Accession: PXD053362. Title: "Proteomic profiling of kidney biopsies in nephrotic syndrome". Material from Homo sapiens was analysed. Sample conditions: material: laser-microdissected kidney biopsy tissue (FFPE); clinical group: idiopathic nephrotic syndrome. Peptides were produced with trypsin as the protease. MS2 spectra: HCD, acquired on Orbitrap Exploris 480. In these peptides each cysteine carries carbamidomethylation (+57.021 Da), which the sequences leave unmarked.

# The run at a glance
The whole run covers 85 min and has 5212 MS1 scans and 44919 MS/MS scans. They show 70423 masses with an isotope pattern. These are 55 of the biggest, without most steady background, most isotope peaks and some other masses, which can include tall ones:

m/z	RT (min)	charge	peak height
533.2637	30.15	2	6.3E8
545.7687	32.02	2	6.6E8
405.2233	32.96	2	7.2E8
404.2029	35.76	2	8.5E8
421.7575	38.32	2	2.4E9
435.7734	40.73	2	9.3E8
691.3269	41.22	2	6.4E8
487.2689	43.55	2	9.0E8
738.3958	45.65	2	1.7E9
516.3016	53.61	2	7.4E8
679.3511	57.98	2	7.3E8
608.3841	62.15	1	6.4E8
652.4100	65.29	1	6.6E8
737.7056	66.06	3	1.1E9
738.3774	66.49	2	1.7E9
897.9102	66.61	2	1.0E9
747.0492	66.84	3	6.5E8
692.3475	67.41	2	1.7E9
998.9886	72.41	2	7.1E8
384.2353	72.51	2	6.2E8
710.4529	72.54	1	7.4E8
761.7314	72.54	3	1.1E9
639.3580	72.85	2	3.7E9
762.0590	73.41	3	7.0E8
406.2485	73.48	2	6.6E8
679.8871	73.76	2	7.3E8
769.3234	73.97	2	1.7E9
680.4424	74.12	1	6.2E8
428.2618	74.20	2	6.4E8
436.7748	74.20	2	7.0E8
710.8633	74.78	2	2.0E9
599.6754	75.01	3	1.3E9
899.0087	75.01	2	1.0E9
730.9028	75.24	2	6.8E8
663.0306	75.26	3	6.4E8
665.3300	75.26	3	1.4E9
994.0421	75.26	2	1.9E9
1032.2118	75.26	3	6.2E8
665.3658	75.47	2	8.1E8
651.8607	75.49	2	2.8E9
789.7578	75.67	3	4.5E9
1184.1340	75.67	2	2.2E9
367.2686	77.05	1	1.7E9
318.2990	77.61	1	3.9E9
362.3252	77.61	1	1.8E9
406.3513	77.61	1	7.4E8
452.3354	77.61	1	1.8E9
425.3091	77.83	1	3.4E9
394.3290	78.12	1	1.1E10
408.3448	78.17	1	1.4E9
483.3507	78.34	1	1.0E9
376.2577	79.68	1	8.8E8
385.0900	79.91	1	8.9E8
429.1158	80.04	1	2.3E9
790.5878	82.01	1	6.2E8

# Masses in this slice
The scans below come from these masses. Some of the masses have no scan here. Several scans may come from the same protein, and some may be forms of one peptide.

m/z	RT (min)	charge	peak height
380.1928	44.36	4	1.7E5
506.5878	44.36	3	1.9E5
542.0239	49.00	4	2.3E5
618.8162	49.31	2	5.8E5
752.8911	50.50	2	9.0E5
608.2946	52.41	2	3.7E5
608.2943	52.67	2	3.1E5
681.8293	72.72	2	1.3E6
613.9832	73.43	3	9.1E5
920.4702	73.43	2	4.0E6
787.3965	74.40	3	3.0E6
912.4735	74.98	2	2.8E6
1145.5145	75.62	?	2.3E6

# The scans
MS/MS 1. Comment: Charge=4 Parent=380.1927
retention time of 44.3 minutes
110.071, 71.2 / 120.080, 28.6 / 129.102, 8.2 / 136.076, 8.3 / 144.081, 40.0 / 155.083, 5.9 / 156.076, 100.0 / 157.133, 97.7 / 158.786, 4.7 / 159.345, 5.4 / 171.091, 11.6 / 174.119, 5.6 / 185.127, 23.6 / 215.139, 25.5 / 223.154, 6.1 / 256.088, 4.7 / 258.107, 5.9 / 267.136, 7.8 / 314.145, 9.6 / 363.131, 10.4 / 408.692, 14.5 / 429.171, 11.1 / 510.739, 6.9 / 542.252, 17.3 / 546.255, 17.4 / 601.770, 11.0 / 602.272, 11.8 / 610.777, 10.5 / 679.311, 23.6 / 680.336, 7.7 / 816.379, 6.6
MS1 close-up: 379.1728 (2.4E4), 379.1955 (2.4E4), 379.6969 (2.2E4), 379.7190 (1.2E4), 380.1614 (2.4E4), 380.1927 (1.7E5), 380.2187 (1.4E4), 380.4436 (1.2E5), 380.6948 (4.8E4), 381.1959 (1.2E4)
Potential peptides: {"LAIEAGFHHIDSAH": "confident, 99%"}
Source protein: Aldo-keto reductase family 1 member C2 (AKR1C2, P52895)
Fragment assignments: 156.076: y1 | 157.133: a2 | 110.071: Imm-H | 120.080: Imm-F | 679.311: y6 | 185.127: b2 | 546.255: y10^2 | 542.252: y5 | 408.692: y7^2 | 602.272: y11-H2O^2 iso1 | 429.171: y4 | 601.770: y11-H2O^2 | 610.777: y11^2 | 314.145: y3 | 510.739: y9^2 | 816.379: y7 | 258.107: EAG internal

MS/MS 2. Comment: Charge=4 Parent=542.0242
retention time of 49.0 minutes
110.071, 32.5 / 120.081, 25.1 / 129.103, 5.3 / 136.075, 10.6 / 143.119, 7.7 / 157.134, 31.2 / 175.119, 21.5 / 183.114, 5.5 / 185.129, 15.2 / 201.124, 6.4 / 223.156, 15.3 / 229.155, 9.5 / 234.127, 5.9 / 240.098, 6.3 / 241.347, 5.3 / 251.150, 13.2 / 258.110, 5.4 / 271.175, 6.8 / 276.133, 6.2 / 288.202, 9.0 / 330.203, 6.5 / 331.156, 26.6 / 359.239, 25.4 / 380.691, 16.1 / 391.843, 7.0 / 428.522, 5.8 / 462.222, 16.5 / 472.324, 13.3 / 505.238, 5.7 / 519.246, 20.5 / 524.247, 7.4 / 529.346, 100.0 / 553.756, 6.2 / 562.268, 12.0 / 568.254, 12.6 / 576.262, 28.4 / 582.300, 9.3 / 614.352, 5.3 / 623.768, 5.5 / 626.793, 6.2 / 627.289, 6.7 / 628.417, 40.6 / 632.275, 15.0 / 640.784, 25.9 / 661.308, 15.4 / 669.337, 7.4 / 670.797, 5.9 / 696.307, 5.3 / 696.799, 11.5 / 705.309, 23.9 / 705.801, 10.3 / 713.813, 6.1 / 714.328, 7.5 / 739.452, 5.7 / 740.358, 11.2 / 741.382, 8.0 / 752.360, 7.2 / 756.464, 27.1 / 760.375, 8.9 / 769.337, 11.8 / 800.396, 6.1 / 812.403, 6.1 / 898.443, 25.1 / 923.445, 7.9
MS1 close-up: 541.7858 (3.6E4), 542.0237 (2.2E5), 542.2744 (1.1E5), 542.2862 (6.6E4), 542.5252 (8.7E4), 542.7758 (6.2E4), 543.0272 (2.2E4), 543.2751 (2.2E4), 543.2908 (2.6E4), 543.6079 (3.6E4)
Potential peptides: {"HIDSAHVYNNEEQVGLAIR": "confident, 99%"}
Source protein: Aldo-keto reductase family 1 member C2 (AKR1C2, P52895)
Fragment assignments: 529.346: y5 | 628.417: y6 | 110.071: Imm-H | 157.134: LA-CO internal | 576.262: b10^2 | 331.156: b6^2 | 640.784: b11^2 | 359.239: y3 | 705.309: b12^2 | 175.119: y1 | 519.246: b9^2 | 462.222: b8^2 | 380.691: b7^2 | 661.308: b6 | 223.156: a2 | 185.129: LA internal | 632.275: b11-NH3^2 | 472.324: y4 | 251.150: b2 | 769.337: b13^2 | 696.799: b12-NH3^2 | 136.075: Imm-Y | 288.202: y2 | 760.375: b7 | 923.445: b8 | 524.247: b5 | 271.175: y2-NH3 | 240.098: EQ-H2O internal | 739.452: y7-NH3 | 258.110: EQ internal | 696.307: b12-H2O^2

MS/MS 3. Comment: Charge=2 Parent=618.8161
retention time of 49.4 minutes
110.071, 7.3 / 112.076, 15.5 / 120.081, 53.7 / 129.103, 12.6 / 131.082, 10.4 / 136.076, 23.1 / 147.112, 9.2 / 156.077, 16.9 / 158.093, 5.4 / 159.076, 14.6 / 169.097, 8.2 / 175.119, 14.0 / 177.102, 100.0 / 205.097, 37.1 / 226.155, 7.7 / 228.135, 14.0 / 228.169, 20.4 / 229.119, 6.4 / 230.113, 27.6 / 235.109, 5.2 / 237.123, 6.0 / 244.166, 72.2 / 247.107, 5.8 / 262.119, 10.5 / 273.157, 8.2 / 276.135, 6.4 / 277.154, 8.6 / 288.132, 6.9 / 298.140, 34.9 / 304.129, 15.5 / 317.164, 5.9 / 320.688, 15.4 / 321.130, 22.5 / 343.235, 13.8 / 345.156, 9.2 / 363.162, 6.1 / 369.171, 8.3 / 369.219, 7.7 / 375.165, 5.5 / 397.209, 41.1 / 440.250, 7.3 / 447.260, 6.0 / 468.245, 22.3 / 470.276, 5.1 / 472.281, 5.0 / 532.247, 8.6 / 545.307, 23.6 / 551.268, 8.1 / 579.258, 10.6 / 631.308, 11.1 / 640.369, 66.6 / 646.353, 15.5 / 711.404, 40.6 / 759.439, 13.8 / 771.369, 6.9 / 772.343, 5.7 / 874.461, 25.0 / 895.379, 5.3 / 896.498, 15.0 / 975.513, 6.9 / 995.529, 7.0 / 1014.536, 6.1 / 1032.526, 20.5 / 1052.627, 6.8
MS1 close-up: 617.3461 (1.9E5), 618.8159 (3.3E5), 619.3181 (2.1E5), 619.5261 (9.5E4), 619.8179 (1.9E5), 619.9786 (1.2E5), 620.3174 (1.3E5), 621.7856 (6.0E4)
Potential peptides: {"GFGTYAPAEVPK": "confident, 99%"}
Source protein: Aldo-keto reductase family 1 member C2 (AKR1C2, P52895) (or a close relative)
Fragment assignments: 177.102: a2 | 244.166: y2 | 640.369: y6 | 120.081: Imm-F | 397.209: PAEV internal | 711.404: y7 | 205.097: b2 | 298.140: PAE internal | 874.461: y8 | 136.076: Imm-Y | 1032.526: y10 | 320.688: y6^2 | 159.076: GT internal | 343.235: y3 | 129.103: y1-H2O | 579.258: b6-H2O | 262.119: b3 | 131.082: GT-CO internal | 147.112: y1 | 345.156: b4-H2O | 169.097: AP internal | 226.155: y2-H2O | 975.513: y9 | 229.119: EV internal | 1014.536: y10-H2O | 363.162: b4 | 235.109: YA internal | 472.281: y4

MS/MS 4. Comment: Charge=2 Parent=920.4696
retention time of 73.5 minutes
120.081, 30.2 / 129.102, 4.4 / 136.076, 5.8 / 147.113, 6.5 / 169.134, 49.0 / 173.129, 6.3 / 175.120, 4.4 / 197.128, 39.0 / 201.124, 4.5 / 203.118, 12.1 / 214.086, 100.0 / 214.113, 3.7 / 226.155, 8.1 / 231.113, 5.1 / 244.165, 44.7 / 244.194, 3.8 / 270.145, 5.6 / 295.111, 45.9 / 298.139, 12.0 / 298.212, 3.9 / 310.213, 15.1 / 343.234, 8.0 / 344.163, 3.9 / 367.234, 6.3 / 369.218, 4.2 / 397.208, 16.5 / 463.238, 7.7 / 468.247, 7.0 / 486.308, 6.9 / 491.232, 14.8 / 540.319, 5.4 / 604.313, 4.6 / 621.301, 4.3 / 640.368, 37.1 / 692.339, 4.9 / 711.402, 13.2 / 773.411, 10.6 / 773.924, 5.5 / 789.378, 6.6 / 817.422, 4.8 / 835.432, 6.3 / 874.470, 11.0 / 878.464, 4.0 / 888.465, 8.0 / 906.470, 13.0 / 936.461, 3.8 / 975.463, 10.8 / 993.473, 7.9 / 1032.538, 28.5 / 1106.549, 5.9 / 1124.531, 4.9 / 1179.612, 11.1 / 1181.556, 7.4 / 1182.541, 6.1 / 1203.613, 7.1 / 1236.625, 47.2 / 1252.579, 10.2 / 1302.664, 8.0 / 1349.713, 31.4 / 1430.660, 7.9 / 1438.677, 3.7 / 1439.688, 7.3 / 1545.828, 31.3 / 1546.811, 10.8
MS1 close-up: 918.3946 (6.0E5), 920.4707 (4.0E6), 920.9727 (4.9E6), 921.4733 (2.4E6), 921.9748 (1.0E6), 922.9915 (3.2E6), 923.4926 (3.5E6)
Relative to scan 3, this peptide measures about 603.31 Da heavier. Recurring here: scan 3's y1, y2, y3, y6, y7, y8 and y10.
Potential peptides: {"FM[+15.9949]PVLGFGTYAPAEVPK": "confident, 99%"}
Source protein: Aldo-keto reductase family 1 member C2 (AKR1C2, P52895) (or a close relative)
Fragment assignments: 169.134: PV-CO internal | 1236.625: y12 | 295.111: b2 | 244.165: y2 | 197.128: PV internal | 640.368: y6 | 1349.713: y13 | 1545.828: y15 | 120.081: Imm-F | 1032.538: y10 | 397.208: PAEV internal | 310.213: PVL internal | 491.232: b4 | 711.402: y7 | 298.139: PAE internal | 1179.612: y11 | 874.470: y8 | 773.411: y15^2 | 226.155: y2-H2O | 343.234: y3 | 888.465: precursor-CH4SO^2 | 463.238: a4 | 147.113: y1 | 367.234: PVLG internal | 136.076: Imm-Y | 540.319: b5-CH4SO | 231.113: b2-CH4SO | 604.313: b5 | 129.102: y1-H2O | 344.163: M[+15.9949]PV internal

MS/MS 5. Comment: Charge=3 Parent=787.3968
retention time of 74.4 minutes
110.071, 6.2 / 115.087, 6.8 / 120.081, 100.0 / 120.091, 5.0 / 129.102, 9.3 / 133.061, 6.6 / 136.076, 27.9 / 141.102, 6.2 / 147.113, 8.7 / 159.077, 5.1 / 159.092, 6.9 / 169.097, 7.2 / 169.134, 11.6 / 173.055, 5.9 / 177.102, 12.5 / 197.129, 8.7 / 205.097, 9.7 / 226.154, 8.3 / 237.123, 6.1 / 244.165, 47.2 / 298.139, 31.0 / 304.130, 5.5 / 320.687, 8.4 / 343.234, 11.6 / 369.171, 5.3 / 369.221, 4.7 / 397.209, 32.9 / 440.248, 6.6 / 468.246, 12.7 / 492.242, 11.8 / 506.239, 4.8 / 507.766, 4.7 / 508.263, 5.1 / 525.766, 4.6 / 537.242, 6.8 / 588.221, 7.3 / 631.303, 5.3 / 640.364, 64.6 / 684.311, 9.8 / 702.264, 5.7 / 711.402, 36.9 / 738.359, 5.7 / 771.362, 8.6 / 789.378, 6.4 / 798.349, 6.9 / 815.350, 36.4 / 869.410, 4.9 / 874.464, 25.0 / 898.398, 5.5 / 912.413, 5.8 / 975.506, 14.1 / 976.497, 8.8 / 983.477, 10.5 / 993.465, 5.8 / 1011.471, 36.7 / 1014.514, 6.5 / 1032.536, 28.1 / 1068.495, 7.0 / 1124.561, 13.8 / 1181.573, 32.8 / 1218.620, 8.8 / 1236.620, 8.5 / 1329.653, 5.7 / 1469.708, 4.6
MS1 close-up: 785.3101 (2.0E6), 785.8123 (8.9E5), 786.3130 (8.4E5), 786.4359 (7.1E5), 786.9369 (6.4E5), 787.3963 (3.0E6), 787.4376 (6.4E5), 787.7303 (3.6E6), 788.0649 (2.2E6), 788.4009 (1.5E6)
Against scan 3, the neutral mass is about 1123.55 Da heavier. Recurring here: that scan's y2, y3, y6, y6^2, y7, y8, y9 and y10.
Potential peptides: {"LNDGHFMPVLGFGTYAPAEVPK": "confident, 99%"}
Source protein: Aldo-keto reductase family 1 member C2 (AKR1C2, P52895) (or a close relative)
Fragment assignments: 120.081: Imm-F | 640.364: y6 | 244.165: y2 | 711.402: y7 | 1011.471: b9 | 815.350: b7 | 397.209: PAEV internal | 1181.573: b11 | 298.139: PAE internal | 1032.536: y10 | 136.076: Imm-Y | 874.464: y8 | 975.506: y9 | 1124.561: b10 | 177.102: GF-CO internal | 169.134: PV-CO internal | 343.234: y3 | 983.477: a9 | 684.311: b6 | 205.097: GF internal | 129.102: y1-H2O | 1218.620: y12-H2O | 197.129: PV internal | 147.113: y1 | 1236.620: y12 | 320.687: y6^2 | 226.154: y2-H2O | 169.097: AP internal | 537.242: b5 | 1014.514: y10-H2O | 110.071: Imm-H | 141.102: AP-CO internal | 173.055: DG internal | 993.465: b9-H2O | 912.413: b8 | 159.077: GT internal | 508.263: y10-NH3^2 | 506.239: b9^2 | 507.766: y10-H2O^2

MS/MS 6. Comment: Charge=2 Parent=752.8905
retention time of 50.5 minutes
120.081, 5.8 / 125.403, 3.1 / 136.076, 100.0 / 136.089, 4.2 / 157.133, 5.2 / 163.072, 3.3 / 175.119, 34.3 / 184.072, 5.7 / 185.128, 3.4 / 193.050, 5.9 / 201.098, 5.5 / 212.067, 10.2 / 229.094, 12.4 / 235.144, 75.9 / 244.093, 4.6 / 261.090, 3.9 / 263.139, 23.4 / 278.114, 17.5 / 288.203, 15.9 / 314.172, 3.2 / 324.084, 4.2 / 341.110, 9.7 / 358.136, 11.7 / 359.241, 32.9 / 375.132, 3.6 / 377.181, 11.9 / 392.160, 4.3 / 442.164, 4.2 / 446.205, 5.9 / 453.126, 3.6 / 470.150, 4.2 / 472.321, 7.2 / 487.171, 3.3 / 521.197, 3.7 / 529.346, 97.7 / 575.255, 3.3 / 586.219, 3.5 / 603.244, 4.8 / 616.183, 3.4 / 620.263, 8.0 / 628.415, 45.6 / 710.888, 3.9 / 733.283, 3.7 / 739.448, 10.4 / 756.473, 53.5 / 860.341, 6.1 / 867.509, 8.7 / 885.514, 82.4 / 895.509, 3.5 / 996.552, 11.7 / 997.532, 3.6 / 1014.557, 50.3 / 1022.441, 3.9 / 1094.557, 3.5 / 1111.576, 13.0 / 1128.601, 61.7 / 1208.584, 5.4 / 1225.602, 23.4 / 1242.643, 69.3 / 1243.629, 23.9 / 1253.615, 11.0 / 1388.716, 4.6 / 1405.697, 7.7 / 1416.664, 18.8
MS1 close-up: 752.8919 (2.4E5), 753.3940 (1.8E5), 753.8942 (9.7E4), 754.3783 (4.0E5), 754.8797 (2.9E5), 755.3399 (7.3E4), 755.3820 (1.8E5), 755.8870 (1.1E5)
Compared with scan 2, this peptide measures about 660.30 Da lighter. The peaks in common include that scan's y1, y2, y3, y4, y5 and y6. Moved by the same mass: that scan's b8 to 263.139 (b2 here).
Potential peptides: {"VYNNEEQVGLAIR": "confident, 99%"}
Source protein: Aldo-keto reductase family 1 member C2 (AKR1C2, P52895)
Fragment assignments: 136.076: Imm-Y | 529.346: y5 | 885.514: y8 | 235.144: a2 | 1242.643: y11 | 1128.601: y10 | 756.473: y7 | 1014.557: y9 | 628.415: y6 | 175.119: y1 | 359.241: y3 | 263.139: b2 | 278.114: YN internal | 288.203: y2 | 1111.576: y10-NH3 | 229.094: NN internal | 377.181: b3 | 358.136: NNE internal | 996.552: y9-H2O | 739.448: y7-NH3 | 867.509: y8-H2O | 620.263: b5 | 1405.697: y12 | 472.321: y4 | 860.341: b7-NH3 | 201.098: NN-CO internal | 157.133: LA-CO internal | 603.244: b5-NH3 | 244.093: NE internal | 521.197: YNNE internal | 997.532: y9-NH3 | 185.128: LA internal

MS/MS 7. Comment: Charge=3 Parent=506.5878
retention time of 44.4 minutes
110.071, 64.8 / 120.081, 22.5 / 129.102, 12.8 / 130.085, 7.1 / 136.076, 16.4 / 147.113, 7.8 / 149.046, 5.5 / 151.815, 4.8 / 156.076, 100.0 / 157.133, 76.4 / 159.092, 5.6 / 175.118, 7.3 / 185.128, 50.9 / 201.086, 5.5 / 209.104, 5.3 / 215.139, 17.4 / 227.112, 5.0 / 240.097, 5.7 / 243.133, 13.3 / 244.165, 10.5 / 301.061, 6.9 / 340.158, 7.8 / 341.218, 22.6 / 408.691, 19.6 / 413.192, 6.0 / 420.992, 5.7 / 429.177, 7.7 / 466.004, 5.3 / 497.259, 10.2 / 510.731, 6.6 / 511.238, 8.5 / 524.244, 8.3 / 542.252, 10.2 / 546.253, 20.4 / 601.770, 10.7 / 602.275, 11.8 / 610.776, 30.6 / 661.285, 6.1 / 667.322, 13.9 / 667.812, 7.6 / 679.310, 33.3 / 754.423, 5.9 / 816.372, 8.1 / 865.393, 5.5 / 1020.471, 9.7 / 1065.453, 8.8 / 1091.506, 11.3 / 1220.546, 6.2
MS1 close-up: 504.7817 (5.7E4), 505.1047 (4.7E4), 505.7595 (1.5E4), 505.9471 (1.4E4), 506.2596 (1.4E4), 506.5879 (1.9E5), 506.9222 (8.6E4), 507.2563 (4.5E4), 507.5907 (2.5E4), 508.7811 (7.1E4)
Same neutral mass as scan 1, at another charge and at about the same time. Recurring here: scan 1's y4, y5, y6, y7, y7^2, y9^2, y10^2 and y11^2.
Potential peptides: {"LAIEAGFHHIDSAH": "confident, 99%"}
Source protein: Aldo-keto reductase family 1 member C2 (AKR1C2, P52895)
Fragment assignments: 156.076: y1 | 157.133: a2 | 110.071: Imm-H | 185.128: b2 | 679.310: y6 | 610.776: y11^2 | 120.081: Imm-F | 546.253: y10^2 | 408.691: y7^2 | 215.139: IE-CO internal | 667.322: y12^2 | 243.133: IE internal | 602.275: y11-H2O^2 iso1 | 1091.506: y10 | 601.770: y11-H2O^2 | 542.252: y5 | 1020.471: y9 | 524.244: y5-H2O | 816.372: y7 | 340.158: y6^2 | 429.177: y4 | 510.731: y9^2 | 1220.546: y11 | 413.192: AGFH internal | 201.086: EA internal | 209.104: y2-H2O | 227.112: y2

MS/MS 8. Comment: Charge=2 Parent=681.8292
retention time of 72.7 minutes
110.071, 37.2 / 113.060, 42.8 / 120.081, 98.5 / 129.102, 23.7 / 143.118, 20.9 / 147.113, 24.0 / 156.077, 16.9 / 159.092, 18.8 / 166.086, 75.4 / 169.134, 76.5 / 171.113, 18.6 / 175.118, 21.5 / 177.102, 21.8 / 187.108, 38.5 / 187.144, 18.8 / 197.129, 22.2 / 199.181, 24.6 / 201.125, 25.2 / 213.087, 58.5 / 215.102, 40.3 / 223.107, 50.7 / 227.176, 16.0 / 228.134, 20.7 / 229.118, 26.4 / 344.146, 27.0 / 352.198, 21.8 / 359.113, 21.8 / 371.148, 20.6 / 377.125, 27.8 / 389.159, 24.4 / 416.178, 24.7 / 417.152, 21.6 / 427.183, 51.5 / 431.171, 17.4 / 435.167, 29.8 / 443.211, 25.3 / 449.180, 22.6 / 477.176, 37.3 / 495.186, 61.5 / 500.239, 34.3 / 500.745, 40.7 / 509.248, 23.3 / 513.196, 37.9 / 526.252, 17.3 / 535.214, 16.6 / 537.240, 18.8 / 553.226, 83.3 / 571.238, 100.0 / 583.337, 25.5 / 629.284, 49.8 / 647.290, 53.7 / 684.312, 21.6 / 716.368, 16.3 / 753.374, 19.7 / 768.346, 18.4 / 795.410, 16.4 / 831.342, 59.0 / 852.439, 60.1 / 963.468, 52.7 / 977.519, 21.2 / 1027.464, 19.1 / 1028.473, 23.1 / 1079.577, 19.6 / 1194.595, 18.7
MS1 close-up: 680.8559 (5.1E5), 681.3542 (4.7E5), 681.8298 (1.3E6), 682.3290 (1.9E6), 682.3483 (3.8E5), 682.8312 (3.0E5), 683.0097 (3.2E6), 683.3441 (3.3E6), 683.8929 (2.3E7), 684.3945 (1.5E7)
Potential peptides: {"LNDGHFM[+15.9949]PVLGF": "confident, 99%"}
Source protein: Aldo-keto reductase family 1 member C2 (AKR1C2, P52895) (or a close relative)
Fragment assignments: 120.081: Imm-F | 166.086: y1 | 831.342: b7 | 963.468: y8 | 223.107: y2 | 110.071: Imm-H | 416.178: b7^2 | 509.248: a5 | 1028.473: b9 iso1 | 684.312: b6 | 228.134: b2 | 1027.464: b9 | 537.240: b5

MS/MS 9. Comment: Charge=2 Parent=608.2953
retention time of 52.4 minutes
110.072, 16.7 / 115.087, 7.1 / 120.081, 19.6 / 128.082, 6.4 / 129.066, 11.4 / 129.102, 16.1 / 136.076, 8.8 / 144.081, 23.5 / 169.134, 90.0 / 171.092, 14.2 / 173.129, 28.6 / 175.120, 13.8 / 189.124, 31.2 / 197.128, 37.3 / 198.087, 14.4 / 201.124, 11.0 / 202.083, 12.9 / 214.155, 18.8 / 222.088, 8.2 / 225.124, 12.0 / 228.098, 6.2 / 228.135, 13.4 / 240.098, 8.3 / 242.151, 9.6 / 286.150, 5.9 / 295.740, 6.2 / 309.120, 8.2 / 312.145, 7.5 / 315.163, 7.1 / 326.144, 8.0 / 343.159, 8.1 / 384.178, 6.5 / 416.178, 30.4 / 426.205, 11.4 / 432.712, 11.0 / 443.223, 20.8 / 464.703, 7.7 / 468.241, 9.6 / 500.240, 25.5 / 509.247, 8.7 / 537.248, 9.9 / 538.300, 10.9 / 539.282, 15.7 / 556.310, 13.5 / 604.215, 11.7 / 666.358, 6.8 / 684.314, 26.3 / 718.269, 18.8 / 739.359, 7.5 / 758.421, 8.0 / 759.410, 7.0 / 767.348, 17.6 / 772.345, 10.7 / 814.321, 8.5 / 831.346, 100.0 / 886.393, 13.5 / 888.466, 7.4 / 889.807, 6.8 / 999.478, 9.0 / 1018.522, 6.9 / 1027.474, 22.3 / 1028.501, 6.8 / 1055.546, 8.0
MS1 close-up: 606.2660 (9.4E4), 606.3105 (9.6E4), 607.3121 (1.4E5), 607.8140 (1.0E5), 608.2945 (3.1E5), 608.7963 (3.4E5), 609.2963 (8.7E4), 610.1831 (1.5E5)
Against scan 8, the neutral mass is about 147.07 Da lighter. Shared peaks include scan 8's b2, b5, b6, b7, b7^2 and b9.
Potential peptides: {"LNDGHFM[+15.9949]PVLG": "confident, 99%"}
Source protein: Aldo-keto reductase family 1 member C2 (AKR1C2, P52895) (or a close relative)
Fragment assignments: 831.346: b7 | 189.124: y2 | 416.178: b7^2 | 684.314: b6 | 1027.474: b9 | 120.081: Imm-F | 767.348: b7-CH4SO | 110.072: Imm-H | 228.135: b2 | 537.248: b5 | 999.478: a9 | 509.247: a5 | 814.321: b7-NH3 | 343.159: b3 | 464.703: b8^2 | 315.163: a3

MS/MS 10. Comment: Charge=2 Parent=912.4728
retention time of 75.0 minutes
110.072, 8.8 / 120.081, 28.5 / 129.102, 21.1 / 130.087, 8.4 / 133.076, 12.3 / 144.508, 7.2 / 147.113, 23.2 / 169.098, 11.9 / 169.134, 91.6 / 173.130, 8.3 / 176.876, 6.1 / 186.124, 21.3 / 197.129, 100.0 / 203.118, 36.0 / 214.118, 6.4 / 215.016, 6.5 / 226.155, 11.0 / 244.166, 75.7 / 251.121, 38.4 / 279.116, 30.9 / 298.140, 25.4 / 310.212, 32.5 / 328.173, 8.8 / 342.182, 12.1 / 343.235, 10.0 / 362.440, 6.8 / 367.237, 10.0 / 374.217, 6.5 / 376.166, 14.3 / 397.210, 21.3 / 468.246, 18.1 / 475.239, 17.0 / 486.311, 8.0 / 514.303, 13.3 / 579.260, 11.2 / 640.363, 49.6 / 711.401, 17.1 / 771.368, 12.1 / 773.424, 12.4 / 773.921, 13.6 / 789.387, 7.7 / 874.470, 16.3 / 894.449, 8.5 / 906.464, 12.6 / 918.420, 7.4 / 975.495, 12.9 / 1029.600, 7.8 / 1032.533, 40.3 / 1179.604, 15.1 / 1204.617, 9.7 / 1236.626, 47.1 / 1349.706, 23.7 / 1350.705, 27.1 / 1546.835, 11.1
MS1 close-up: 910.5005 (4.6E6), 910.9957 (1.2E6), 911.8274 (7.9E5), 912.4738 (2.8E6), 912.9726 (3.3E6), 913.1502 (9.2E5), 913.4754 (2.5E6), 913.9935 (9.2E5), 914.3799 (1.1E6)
Against scan 4, the neutral mass is about 15.99 Da lighter. Recurring here: scan 4's y6, y7, y8, y10, y11, y12, y13 and y15^2. Shifted by that mass: that scan's b2 to 279.116, b4 to 475.239.
Potential peptides: {"FMPVLGFGTYAPAEVPK": "confident, 99%"}
Source protein: Aldo-keto reductase family 1 member C2 (AKR1C2, P52895) (or a close relative)
Fragment assignments: 197.129: PV internal | 169.134: PV-CO internal | 244.166: y2 | 640.363: y6 | 1236.626: y12 | 1032.533: y10 | 251.121: a2 | 310.212: PVL internal | 279.116: b2 | 120.081: Imm-F | 1350.705: y13 iso1 | 298.140: PAE internal | 1349.706: y13 | 147.113: y1 | 397.210: PAEV internal | 129.102: y1-H2O | 711.401: y7 | 475.239: b4 | 874.470: y8 | 1179.604: y11 | 376.166: b3 | 773.921: y15^2 iso1 | 514.303: PVLGF internal | 773.424: y15^2 | 169.098: AP internal | 226.155: y2-H2O | 367.237: PVLG internal | 343.235: y3 | 130.087: y1-NH3

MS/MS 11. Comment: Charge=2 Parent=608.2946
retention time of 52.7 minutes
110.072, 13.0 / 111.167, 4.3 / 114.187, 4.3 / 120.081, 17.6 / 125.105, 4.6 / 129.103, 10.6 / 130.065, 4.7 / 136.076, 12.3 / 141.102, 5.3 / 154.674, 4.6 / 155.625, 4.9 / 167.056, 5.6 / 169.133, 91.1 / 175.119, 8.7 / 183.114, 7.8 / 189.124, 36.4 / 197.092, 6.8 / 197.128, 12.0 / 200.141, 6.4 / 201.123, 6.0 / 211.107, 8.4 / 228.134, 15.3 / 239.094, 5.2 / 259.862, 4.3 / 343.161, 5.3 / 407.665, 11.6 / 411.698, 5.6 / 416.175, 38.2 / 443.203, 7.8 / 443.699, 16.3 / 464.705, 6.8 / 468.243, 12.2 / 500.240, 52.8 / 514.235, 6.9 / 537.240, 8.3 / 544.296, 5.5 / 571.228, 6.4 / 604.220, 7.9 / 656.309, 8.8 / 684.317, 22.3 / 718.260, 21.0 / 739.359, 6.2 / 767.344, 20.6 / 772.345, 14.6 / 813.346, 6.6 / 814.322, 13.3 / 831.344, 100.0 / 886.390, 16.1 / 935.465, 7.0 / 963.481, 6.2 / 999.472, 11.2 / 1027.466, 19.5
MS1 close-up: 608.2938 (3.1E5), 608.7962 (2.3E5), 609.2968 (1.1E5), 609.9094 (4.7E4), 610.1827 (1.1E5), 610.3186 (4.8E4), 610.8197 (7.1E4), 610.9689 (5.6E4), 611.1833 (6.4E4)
Same precursor as scan 9 and at about the same time. Shared peaks include scan 9's b3, b5, b6, b7, b7^2, b8^2, b9 and y2.
Potential peptides: {"LNDGHFM[+15.9949]PVLG": "confident, 99%"}
Source protein: Aldo-keto reductase family 1 member C2 (AKR1C2, P52895) (or a close relative)
Fragment assignments: 831.344: b7 | 169.133: PV-CO internal | 416.175: b7^2 | 189.124: y2 | 684.317: b6 | 767.344: b7-CH4SO | 1027.466: b9 | 120.081: Imm-F | 228.134: b2 | 814.322: b7-NH3 | 110.072: Imm-H | 197.128: PV internal | 407.665: b7-NH3^2 | 999.472: a9 | 211.107: b2-NH3 | 537.240: b5 | 514.235: b9^2 | 464.705: b8^2 | 813.346: b7-H2O | 200.141: a2 | 343.161: b3

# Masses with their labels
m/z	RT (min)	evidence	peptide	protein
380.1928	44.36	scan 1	LAIEAGFHHIDSAH	AKR1C2
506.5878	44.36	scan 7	LAIEAGFHHIDSAH	AKR1C2
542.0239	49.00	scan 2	HIDSAHVYNNEEQVGLAIR	AKR1C2
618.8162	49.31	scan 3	GFGTYAPAEVPK	AKR1C2 (or a close relative)
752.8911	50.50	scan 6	VYNNEEQVGLAIR	AKR1C2
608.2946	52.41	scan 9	LNDGHFM[+15.9949]PVLG	AKR1C2 (or a close relative)
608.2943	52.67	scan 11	LNDGHFM[+15.9949]PVLG	AKR1C2 (or a close relative)
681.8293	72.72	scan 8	LNDGHFM[+15.9949]PVLGF	AKR1C2 (or a close relative)
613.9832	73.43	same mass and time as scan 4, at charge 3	FM[+15.9949]PVLGFGTYAPAEVPK	AKR1C2 (or a close relative)
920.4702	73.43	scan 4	FM[+15.9949]PVLGFGTYAPAEVPK	AKR1C2 (or a close relative)
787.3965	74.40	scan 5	LNDGHFMPVLGFGTYAPAEVPK	AKR1C2 (or a close relative)
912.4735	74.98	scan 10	FMPVLGFGTYAPAEVPK	AKR1C2 (or a close relative)
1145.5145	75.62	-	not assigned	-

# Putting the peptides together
- Scans 1, 2, 3, 4, 5, 6, 7, 8, 9, 10 and 11: 8 peptides of Aldo-keto reductase family 1 member C2 (AKR1C2, P52895). These scans cover residues 10-31 and 40-66 of its 323 residues. 5 of the peptides could also come from a close relative.